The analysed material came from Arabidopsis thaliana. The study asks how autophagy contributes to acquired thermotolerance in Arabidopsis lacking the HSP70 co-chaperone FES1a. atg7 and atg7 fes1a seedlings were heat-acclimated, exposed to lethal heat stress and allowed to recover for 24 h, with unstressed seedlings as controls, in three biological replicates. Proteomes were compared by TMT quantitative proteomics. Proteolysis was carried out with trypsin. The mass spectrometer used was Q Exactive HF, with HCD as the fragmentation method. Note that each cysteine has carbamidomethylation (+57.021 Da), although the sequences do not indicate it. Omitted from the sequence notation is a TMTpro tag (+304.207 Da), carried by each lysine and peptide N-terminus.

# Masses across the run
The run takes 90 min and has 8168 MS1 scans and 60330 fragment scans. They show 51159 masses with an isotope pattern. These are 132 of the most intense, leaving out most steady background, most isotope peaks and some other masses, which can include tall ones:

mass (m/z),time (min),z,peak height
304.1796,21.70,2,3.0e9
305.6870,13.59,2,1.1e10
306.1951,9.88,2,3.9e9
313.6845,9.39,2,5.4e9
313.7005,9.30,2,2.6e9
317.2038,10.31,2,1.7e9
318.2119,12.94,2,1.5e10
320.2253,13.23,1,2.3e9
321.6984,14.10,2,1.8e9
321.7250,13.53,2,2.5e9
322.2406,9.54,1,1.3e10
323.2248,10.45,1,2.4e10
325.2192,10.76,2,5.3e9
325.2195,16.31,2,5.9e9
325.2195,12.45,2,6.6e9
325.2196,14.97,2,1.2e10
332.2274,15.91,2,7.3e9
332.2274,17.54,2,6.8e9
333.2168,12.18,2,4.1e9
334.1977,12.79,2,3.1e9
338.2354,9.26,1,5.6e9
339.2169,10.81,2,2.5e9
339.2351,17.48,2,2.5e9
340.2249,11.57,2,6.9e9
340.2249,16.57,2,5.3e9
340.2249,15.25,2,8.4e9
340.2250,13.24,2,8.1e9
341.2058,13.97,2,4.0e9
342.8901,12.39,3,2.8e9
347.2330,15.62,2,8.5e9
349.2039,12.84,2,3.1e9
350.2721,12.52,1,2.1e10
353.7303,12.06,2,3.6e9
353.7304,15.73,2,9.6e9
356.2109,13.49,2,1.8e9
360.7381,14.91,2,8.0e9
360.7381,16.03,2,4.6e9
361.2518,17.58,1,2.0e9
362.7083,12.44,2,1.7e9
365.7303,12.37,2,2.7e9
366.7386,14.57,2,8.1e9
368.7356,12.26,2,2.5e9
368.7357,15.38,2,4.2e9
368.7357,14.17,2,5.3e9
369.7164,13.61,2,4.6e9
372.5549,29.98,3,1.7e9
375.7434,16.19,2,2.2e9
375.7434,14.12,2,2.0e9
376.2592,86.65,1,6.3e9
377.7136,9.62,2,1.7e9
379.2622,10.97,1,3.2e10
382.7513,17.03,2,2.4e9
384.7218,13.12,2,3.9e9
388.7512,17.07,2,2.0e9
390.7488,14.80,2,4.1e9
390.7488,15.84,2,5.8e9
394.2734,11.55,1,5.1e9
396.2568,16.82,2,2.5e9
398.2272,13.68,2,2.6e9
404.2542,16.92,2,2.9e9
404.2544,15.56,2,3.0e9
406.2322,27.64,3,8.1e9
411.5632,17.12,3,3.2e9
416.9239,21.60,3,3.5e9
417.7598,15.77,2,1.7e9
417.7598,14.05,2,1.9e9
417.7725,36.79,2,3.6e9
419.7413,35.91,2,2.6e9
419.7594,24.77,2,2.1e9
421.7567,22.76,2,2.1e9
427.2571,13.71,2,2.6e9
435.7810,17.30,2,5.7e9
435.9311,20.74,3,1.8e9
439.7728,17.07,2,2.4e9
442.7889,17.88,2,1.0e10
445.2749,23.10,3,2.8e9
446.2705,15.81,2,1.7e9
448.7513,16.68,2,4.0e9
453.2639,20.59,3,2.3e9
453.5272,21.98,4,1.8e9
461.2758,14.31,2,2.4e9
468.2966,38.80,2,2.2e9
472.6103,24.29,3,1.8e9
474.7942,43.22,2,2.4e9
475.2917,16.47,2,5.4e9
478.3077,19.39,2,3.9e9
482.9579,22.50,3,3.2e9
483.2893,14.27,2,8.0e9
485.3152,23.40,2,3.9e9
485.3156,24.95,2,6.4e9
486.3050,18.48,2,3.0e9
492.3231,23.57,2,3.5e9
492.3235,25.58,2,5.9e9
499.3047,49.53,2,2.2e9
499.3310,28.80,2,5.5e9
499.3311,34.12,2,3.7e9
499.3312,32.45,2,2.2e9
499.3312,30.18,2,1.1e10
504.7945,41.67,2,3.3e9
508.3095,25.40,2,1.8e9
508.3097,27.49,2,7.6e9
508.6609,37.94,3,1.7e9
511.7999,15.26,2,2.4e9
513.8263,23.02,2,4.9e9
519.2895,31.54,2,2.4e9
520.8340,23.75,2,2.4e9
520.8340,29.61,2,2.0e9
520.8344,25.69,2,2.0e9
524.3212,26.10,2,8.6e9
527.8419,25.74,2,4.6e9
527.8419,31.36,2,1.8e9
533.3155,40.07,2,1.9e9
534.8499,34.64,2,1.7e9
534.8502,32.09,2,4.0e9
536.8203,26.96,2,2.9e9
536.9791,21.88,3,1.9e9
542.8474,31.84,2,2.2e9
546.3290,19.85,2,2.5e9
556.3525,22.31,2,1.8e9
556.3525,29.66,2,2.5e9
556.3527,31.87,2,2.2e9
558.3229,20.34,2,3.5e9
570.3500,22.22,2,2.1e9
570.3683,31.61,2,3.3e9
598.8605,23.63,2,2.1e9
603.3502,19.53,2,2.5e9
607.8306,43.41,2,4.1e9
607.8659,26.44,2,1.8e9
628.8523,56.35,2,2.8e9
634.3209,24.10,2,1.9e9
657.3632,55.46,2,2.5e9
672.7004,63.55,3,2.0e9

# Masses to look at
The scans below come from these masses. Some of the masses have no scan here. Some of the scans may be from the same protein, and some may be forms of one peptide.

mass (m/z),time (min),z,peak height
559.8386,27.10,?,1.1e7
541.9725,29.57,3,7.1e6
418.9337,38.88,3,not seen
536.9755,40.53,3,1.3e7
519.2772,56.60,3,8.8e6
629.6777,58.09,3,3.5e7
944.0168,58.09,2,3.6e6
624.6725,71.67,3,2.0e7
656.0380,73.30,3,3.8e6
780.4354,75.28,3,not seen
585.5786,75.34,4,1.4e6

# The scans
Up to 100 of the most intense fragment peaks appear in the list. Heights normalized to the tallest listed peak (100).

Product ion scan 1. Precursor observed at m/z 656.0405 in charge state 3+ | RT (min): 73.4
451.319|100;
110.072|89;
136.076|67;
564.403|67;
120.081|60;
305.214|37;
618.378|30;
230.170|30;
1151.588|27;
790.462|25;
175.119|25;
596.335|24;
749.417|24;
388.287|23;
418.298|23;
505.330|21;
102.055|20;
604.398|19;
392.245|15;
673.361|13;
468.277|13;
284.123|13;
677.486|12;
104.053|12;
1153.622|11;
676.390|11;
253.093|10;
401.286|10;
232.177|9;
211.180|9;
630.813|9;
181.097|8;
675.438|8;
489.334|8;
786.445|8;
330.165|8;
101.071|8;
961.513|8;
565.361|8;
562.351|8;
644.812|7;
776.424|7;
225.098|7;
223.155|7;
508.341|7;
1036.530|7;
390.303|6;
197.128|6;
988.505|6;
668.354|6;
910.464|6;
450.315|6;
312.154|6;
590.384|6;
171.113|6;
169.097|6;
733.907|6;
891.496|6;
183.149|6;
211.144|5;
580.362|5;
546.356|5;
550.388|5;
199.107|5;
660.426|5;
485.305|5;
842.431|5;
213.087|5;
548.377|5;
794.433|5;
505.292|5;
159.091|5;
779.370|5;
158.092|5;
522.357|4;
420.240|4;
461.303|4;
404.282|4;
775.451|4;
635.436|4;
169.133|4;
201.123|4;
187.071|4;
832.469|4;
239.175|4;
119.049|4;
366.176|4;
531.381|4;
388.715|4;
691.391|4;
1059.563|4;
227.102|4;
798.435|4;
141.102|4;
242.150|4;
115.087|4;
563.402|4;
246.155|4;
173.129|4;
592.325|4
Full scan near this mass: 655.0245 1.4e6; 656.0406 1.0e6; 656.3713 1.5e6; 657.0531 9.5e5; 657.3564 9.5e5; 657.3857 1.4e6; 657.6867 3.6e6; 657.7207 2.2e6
Peptide call: SLVADMDDHILK via the M+1 peak
Estimated confidence: very high, 99%
From: F10B6.35 (Q9LQT7)
Ions assigned: imm. M (104.053), imm. H (110.072), tag ion (305.214), internal DHI (366.176), b1 (392.245), y1 (451.319), b2 (505.330), y2 (564.403), b3 (604.398), b9++ (644.812), b4 (675.438), y3 (677.486), b5 (790.462), b7 (1036.530)

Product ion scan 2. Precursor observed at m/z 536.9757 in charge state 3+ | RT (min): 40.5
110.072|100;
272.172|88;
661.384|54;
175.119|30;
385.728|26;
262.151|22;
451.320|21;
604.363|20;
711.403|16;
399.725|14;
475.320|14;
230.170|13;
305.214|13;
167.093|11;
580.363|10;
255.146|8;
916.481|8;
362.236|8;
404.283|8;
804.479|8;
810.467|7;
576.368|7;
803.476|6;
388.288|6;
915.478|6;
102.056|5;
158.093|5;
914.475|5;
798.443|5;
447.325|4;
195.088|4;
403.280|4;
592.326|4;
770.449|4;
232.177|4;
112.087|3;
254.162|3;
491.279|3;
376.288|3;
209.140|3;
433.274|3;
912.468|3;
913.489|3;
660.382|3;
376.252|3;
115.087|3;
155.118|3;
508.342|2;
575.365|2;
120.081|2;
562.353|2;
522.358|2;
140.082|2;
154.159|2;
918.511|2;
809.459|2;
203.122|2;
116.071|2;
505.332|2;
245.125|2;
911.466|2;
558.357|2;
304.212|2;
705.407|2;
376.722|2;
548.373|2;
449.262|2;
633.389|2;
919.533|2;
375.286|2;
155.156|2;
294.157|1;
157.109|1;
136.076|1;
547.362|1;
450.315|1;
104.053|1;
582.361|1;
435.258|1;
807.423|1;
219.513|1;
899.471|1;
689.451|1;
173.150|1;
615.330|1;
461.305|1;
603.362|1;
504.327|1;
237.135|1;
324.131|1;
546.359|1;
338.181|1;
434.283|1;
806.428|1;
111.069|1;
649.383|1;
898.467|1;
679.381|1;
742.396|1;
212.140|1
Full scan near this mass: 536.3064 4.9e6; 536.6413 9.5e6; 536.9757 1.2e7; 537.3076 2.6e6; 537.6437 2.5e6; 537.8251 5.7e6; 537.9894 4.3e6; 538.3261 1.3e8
Peptide call: GLEGHVMEK via the M+1 peak
Estimated confidence: very high, 99%
From: F10B6.35 (Q9LQT7)
Ions assigned: imm. E (102.056), imm. M (104.053), imm. H (110.072), internal GH-CO (167.093), internal GH (195.088), internal HV-CO (209.140), internal HV (237.135), internal GHV (294.157), tag ion (305.214), internal EGH (324.131), b1 (362.236), b5++ (399.725), a2 (447.325), b6++ (449.262), y1 (451.320), b2 (475.320), y2-H2O (562.353), a3 (576.368), y2 (580.363), b3 (604.363), y8-NH3++ (615.330), a4 (633.389), b4 (661.384), y3 (711.403), a5 (770.449), b5 (798.443), y4 (810.467)

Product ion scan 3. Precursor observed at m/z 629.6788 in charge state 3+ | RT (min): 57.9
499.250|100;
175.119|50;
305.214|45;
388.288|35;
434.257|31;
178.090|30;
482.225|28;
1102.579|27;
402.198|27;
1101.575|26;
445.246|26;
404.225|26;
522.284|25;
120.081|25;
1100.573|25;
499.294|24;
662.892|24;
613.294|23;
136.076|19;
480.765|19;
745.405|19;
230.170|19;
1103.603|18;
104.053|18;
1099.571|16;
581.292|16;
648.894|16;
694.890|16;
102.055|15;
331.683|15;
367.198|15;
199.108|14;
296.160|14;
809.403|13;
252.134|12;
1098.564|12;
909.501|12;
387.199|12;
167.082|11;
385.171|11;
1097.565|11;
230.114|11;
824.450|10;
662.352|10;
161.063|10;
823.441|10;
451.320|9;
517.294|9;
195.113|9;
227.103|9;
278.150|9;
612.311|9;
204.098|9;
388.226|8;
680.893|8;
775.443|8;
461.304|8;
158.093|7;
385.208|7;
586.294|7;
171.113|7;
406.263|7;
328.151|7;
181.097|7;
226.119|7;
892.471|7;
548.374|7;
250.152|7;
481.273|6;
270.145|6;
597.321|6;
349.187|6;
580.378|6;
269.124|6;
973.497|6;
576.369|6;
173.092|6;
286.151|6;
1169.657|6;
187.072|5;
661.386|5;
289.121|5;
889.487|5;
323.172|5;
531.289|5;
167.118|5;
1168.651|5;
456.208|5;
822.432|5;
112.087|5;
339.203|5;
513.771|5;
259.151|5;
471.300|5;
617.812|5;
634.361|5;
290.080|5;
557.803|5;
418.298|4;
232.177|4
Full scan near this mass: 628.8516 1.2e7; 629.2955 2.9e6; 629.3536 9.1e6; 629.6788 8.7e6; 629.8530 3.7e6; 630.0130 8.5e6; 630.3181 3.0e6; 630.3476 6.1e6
Peptide call: EM[+15.9949]IDFKPPTAN
Estimated confidence: very high, 99%
From: Large ribosomal subunit protein uL1c (RPL1, Q9LY66)
Ions assigned: imm. E (102.055), imm. M (104.053), imm. F (120.081), y2-NH3 (187.072), y2 (204.098), internal PTA-H2O (252.134), internal PTA (270.145), internal PPT-H2O (278.150), internal PPT (296.160), tag ion (305.214), internal PPTA (367.198), y4-NH3 (385.171), y4 (402.198), a1 (406.263), b1 (434.257), y5-NH3 (482.225), y5 (499.250), b2-CH4SO (517.294), b2 (581.292), b6++ (694.890), b4-CH4SO (745.405), b4 (809.403), b5-CH4SO (892.471)

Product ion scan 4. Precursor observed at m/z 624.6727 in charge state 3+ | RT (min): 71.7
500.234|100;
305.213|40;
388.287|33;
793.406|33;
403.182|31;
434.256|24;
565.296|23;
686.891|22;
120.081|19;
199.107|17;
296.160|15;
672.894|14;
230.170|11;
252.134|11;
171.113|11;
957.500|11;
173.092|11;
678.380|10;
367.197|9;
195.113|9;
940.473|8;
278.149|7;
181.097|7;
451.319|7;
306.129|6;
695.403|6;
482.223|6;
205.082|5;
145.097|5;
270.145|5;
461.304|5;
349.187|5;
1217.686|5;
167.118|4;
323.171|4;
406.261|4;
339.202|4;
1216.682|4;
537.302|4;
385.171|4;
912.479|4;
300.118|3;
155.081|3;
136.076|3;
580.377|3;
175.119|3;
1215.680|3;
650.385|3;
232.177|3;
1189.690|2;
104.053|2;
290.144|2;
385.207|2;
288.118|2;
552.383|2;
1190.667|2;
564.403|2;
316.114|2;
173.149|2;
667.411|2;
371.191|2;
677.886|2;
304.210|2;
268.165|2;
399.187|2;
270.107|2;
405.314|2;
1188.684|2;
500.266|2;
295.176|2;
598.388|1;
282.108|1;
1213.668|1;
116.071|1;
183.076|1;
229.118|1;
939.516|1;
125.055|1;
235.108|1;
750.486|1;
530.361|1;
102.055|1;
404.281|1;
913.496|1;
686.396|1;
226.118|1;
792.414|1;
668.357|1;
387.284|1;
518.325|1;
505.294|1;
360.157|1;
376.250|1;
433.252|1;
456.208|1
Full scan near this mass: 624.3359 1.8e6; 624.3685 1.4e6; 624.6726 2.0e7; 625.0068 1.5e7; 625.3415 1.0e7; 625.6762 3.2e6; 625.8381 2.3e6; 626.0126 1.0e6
Peptide call: EMIDFKPPTAN[+0.9840]
Estimated confidence: very high, 99%
From: Large ribosomal subunit protein uL1c (RPL1, Q9LY66)
Ions assigned: imm. E (102.055), imm. M (104.053), imm. F (120.081), internal TA-CO (145.097), internal TA-H2O (155.081), internal PP-CO (167.118), internal PT-CO (171.113), internal TA (173.092), internal PT-H2O (181.097), internal PP (195.113), internal PT (199.107), y2 (205.082), internal ID (229.118), internal PTA-H2O (252.134), internal PTA (270.145), internal PPT-H2O (278.149), y3-H2O (288.118), internal PPT (296.160), tag ion (305.213), y3 (306.129), internal MID (360.157), internal PPTA (367.197), y4-H2O (385.171), y4 (403.182), a1 (406.261), b1 (434.256), y5-H2O (482.223), y5 (500.234), internal KP (530.361), a2 (537.302), internal FK-CO (552.383), b2 (565.296), internal FK (580.377), a3 (650.385), b6-H2O++ (677.886), b3 (678.380), b6++ (686.891), internal DFK (695.403), b4 (793.406), a5 (912.479), b5 (940.473)

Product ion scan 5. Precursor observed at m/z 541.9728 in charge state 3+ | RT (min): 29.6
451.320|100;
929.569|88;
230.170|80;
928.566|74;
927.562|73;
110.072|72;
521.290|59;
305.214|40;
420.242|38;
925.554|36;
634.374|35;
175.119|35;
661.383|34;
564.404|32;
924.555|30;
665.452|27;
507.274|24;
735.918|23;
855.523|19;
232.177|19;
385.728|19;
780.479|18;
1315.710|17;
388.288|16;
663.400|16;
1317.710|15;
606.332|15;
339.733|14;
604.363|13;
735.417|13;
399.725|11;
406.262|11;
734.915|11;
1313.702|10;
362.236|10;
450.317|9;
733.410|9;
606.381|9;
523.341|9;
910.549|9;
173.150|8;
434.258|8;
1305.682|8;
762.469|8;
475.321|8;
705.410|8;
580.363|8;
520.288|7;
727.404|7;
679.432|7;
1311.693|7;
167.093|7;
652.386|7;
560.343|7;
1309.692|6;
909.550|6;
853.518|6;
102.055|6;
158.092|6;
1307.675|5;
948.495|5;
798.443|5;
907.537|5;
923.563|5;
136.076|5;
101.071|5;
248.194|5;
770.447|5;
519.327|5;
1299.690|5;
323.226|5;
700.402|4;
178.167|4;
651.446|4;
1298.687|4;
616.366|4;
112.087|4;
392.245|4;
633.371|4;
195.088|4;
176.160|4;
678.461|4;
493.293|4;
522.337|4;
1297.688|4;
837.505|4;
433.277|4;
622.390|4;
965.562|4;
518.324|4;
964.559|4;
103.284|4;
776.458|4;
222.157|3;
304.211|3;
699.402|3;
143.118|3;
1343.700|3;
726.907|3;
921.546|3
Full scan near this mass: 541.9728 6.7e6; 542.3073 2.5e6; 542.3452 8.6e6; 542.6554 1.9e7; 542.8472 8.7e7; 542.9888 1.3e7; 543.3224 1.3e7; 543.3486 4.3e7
Peptide call: GLEGHVM[+15.9949]EK
Estimated confidence: very high, 99%
From: F10B6.35 (Q9LQT7)
Ions assigned: imm. E (102.055), imm. H (110.072), tag ion (305.214), b1 (362.236), b5++ (399.725), y1 (451.320), b2 (475.321), y2 (580.363), b3 (604.363), b4 (661.383), y3-CH4SO (663.400), y3 (727.404), y4-CH4SO (762.469), a5 (770.447), b5 (798.443)

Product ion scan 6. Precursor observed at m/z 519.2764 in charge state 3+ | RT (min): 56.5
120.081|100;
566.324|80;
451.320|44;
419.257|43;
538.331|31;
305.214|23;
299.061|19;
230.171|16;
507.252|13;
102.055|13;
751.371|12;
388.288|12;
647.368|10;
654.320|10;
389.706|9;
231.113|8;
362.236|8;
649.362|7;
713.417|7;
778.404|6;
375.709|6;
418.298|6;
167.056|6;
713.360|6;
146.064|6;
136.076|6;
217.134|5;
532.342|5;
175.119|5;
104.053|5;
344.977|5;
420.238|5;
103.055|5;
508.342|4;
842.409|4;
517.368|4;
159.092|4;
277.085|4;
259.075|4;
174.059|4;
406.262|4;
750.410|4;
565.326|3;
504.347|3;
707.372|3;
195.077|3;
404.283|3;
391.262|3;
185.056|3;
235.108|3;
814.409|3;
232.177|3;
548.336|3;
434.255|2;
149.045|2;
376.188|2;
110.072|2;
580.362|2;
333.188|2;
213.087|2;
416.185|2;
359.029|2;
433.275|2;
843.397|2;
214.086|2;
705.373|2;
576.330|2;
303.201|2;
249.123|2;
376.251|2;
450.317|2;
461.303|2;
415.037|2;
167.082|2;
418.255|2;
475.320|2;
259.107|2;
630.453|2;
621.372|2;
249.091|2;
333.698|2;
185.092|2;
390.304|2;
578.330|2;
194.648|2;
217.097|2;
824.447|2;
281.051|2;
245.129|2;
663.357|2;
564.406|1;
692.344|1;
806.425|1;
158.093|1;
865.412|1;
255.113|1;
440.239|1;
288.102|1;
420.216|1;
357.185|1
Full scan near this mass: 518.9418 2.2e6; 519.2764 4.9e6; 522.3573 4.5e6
Peptide call: GGFM[+15.9949]EFDK via the M+1 peak
Estimated confidence: very high, 98%
From: Large ribosomal subunit protein uL1c (RPL1, Q9LY66)
Ions assigned: imm. E (102.055), imm. M (104.053), imm. F (120.081), internal M[+15.9949]E-CO (249.091), internal M[+15.9949]E-H2O (259.075), internal M[+15.9949]E (277.085), tag ion (305.214), b1 (362.236), a2 (391.262), b2 (419.257), y1 (451.320), a3 (538.331), y2-H2O (548.336), b3 (566.324), b4-CH4SO (649.362), b4 (713.360), y3 (713.417), b5-CH4SO (778.404), a5 (814.409), y4-H2O (824.447), b5 (842.409)

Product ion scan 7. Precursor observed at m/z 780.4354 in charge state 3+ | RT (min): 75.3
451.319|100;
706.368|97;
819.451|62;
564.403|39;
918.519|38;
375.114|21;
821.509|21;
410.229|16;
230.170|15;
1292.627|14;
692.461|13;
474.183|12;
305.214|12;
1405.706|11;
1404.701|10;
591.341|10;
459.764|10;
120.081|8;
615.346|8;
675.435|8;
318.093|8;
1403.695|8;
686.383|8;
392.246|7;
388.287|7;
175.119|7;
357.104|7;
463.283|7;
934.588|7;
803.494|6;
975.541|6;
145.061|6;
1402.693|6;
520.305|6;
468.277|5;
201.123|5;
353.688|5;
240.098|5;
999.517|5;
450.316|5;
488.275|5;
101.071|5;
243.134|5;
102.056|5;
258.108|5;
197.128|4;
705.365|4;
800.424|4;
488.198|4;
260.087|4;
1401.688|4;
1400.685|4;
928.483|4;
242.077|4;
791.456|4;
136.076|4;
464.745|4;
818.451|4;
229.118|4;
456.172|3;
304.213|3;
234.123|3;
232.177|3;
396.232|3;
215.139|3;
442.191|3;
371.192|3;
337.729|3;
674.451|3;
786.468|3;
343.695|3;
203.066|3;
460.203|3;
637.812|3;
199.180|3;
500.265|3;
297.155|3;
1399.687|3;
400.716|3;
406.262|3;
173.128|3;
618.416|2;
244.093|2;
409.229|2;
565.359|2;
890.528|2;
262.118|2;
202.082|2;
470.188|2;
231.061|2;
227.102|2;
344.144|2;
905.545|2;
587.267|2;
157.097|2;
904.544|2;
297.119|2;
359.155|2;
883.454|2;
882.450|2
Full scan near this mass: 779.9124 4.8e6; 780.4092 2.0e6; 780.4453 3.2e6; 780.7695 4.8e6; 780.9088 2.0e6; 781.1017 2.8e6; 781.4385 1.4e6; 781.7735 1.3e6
Peptide call: SAGADIVGSDDLIEQIK
Estimated confidence: very high, 99%
From: Large ribosomal subunit protein uL1c (RPL1, Q9LY66)
Ions assigned: imm. Q (101.071), imm. E (102.056), internal GS (145.061), internal VG (157.097), internal DI-CO (201.123), internal SD (203.066), internal IE-CO (215.139), internal DI (229.118), internal DD (231.061), internal EQ-H2O (240.098), internal GSD-H2O (242.077), internal IE (243.134), internal GAD (244.093), internal EQ (258.108), internal GSD (260.087), tag ion (305.214), internal SDD (318.093), internal DDL (344.144), internal VGSD (359.155), internal IEQ (371.192), internal GSDD (375.114), b1 (392.246), y1 (451.319), b2 (463.283), b3 (520.305), y2 (564.403), b4 (591.341), y3-H2O (674.451), y3-NH3 (675.435), y3 (692.461), b5 (706.368), a6 (791.456), y4-H2O (803.494), b6 (819.451), y4 (821.509), a7 (890.528), b7 (918.519), y5 (934.588), b8 (975.541), b11 (1292.627), b12 (1405.706)

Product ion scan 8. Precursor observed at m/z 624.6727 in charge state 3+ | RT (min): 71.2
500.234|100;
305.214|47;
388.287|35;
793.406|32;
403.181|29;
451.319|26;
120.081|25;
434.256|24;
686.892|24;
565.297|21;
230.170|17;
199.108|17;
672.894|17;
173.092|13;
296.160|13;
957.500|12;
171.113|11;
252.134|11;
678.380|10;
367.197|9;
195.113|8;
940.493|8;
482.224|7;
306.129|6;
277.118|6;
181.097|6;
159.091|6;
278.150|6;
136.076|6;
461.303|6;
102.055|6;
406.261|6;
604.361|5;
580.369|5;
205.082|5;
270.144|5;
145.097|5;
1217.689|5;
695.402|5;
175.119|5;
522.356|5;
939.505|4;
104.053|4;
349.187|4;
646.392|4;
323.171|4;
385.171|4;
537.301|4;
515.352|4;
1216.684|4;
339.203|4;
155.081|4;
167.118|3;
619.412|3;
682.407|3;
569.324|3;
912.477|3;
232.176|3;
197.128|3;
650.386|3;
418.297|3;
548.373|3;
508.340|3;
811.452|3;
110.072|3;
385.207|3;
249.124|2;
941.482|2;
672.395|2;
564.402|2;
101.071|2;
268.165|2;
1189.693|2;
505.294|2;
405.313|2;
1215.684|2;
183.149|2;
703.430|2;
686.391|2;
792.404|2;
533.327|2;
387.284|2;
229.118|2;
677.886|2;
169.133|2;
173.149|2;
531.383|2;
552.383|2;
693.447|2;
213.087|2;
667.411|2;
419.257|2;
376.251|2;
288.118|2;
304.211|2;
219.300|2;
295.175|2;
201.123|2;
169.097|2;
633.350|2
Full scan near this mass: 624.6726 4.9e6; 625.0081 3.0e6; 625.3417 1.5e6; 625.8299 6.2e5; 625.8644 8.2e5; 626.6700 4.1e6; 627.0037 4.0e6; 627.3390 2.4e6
The same precursor as scan 4. The peaks in common include scan 4's b2, b3, b4, b6++, y2, y3, y4 and y5.
Peptide call: EMIDFKPPTAN[+0.9840]
Estimated confidence: very high, 99%
From: Large ribosomal subunit protein uL1c (RPL1, Q9LY66)
Ions assigned: imm. E (102.055), imm. M (104.053), imm. F (120.081), internal TA-CO (145.097), internal TA-H2O (155.081), internal PP-CO (167.118), internal PT-CO (171.113), internal TA (173.092), internal PT-H2O (181.097), internal PP (195.113), internal PT (199.108), internal ID-CO (201.123), y2 (205.082), internal ID (229.118), internal PTA-H2O (252.134), internal PTA (270.144), internal PPT-H2O (278.150), y3-H2O (288.118), internal PPT (296.160), tag ion (305.214), y3 (306.129), internal PPTA (367.197), y4-H2O (385.171), y4 (403.181), a1 (406.261), b1 (434.256), y5-H2O (482.224), y5 (500.234), a2 (537.301), b2 (565.297), a3 (650.386), b6-H2O++ (677.886), b3 (678.380), b6++ (686.892), internal DFK (695.402), b4 (793.406)

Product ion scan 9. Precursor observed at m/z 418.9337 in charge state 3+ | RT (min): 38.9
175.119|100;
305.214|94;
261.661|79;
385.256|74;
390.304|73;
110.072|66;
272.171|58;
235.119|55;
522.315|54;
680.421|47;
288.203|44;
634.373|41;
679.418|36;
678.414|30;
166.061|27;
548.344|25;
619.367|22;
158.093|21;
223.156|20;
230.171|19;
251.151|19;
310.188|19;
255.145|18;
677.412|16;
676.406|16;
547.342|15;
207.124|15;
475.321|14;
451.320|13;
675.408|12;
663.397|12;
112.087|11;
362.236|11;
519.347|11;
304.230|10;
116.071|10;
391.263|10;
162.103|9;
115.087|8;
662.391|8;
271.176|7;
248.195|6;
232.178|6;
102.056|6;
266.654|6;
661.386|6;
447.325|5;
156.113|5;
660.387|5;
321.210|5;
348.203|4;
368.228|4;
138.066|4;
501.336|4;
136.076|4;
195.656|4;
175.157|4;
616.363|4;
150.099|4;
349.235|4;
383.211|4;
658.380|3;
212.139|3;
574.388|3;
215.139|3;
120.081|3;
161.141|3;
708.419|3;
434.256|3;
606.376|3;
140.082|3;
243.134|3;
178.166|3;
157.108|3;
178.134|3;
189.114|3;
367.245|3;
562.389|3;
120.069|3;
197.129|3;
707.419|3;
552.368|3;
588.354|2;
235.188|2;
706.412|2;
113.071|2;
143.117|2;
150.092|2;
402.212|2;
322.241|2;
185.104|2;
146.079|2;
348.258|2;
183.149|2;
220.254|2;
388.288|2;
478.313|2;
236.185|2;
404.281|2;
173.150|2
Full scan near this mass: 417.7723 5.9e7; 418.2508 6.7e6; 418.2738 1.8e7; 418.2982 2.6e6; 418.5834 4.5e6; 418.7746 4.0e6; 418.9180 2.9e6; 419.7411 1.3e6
Peptide call: no reliable match

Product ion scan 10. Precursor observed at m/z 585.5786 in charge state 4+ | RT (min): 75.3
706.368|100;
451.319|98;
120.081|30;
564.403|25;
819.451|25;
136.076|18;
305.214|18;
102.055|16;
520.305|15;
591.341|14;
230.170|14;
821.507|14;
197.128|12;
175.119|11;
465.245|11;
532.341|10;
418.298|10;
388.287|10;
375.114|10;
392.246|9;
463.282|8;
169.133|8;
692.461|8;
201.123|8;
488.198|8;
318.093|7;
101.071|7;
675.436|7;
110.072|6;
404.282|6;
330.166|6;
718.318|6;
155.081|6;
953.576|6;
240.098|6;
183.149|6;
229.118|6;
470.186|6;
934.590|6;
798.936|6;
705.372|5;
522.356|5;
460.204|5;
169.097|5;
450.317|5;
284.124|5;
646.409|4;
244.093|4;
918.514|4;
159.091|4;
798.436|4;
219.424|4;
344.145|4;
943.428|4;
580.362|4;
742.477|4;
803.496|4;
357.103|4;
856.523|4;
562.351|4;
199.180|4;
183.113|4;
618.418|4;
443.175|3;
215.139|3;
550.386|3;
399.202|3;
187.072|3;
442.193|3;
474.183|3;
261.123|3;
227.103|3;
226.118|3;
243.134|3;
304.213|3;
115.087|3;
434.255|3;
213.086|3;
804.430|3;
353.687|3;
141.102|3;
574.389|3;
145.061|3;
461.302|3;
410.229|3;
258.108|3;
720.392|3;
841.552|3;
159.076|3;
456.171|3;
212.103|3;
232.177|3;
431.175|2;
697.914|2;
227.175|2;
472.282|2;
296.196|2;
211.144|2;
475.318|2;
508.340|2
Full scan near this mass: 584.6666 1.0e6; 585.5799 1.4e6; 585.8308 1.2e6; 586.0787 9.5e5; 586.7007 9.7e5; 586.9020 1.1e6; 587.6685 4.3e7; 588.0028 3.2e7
The same neutral mass as scan 7, in a different charge state and at about the same time. Shared peaks include scan 7's b5, b6, b7, y1, y2, y3, y4 and y5.
Peptide call: SAGADIVGSDDLIEQIK
Estimated confidence: very high, 99%
From: Large ribosomal subunit protein uL1c (RPL1, Q9LY66)
Ions assigned: imm. Q (101.071), imm. E (102.055), internal GS (145.061), internal AD-CO (159.076), internal AD (187.072), internal LI-CO (199.180), internal DI-CO (201.123), internal IE-CO (215.139), internal LI (227.175), internal DI (229.118), internal EQ-H2O (240.098), internal IE (243.134), internal GAD (244.093), internal EQ (258.108), tag ion (305.214), internal SDD (318.093), internal DDL (344.145), internal GSDD (375.114), b1 (392.246), internal SDDL (431.175), y1 (451.319), b2 (463.282), b3 (520.305), y2 (564.403), b4 (591.341), y3-NH3 (675.436), y3 (692.461), b5 (706.368), y4-H2O (803.496), b6 (819.451), y4 (821.507), b7 (918.514), y5 (934.590)

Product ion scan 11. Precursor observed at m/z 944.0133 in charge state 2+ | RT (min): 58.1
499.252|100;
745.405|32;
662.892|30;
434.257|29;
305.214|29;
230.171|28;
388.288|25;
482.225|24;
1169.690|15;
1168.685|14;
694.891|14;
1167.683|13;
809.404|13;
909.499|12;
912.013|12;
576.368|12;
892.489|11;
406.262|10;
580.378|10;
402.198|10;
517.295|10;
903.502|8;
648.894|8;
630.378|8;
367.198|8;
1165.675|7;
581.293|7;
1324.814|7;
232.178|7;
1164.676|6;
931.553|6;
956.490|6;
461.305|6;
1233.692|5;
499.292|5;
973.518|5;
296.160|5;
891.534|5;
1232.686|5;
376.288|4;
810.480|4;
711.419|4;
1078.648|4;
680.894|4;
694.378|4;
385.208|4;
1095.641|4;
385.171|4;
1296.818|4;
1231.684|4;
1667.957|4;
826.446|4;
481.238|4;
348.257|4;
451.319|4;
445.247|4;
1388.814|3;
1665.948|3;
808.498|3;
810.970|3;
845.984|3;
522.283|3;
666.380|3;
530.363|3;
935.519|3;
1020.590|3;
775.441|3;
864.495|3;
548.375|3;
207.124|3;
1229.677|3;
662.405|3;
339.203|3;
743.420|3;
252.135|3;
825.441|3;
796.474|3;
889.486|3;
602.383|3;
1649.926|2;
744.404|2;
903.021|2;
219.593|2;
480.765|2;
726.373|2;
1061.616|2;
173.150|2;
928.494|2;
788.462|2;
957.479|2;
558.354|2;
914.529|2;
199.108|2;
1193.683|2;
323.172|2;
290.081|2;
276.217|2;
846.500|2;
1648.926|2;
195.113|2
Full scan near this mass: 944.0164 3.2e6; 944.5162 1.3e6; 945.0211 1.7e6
The same neutral mass as scan 3, in a different charge state and at about the same time. Shared peaks include that scan's b1, b2, b4, b6++, y4 and y5.
Peptide call: EM[+15.9949]IDFKPPTAN
Estimated confidence: very high, 99%
From: Large ribosomal subunit protein uL1c (RPL1, Q9LY66)
Ions assigned: internal PPT (296.160), tag ion (305.214), internal PPTA (367.198), y4-NH3 (385.171), y4 (402.198), a1 (406.262), b1 (434.257), y5-H2O (481.238), y5-NH3 (482.225), y5 (499.252), b2-CH4SO (517.295), b2 (581.293), b3-CH4SO (630.378), a3 (666.380), b3 (694.378), b6++ (694.891), b7++ (743.420), b4-CH4SO (745.405), b4 (809.404), prec-CH4SO++ (912.013), y6-NH3 (914.529), y6 (931.553)

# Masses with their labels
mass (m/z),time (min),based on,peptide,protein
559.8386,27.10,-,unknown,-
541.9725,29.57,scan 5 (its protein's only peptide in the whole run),GLEGHVM[+15.9949]EK,F10B6.35 (Q9LQT7) (rests on one peptide)
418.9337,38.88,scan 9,unknown,-
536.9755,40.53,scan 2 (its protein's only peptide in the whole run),GLEGHVMEK via the M+1 peak,F10B6.35 (Q9LQT7) (rests on one peptide)
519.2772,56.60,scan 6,GGFM[+15.9949]EFDK via the M+1 peak,RPL1
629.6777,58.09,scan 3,EM[+15.9949]IDFKPPTAN,RPL1
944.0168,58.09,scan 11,EM[+15.9949]IDFKPPTAN,RPL1
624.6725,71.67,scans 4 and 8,EMIDFKPPTAN[+0.9840],RPL1
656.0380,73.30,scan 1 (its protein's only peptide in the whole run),SLVADMDDHILK via the M+1 peak,F10B6.35 (Q9LQT7) (rests on one peptide)
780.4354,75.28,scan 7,SAGADIVGSDDLIEQIK,RPL1
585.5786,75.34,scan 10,SAGADIVGSDDLIEQIK,RPL1

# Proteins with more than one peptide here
- Scans 1, 2 and 5: 2 peptides of F10B6.35 (Q9LQT7). These scans cover residues 492-500 and 545-556 of its 561 residues.
- Scans 3, 4, 6, 7, 8, 10 and 11: 3 peptides of Large ribosomal subunit protein uL1c (RPL1, Q9LY66). These scans cover residues 197-221 and 336-346 of its 346 residues.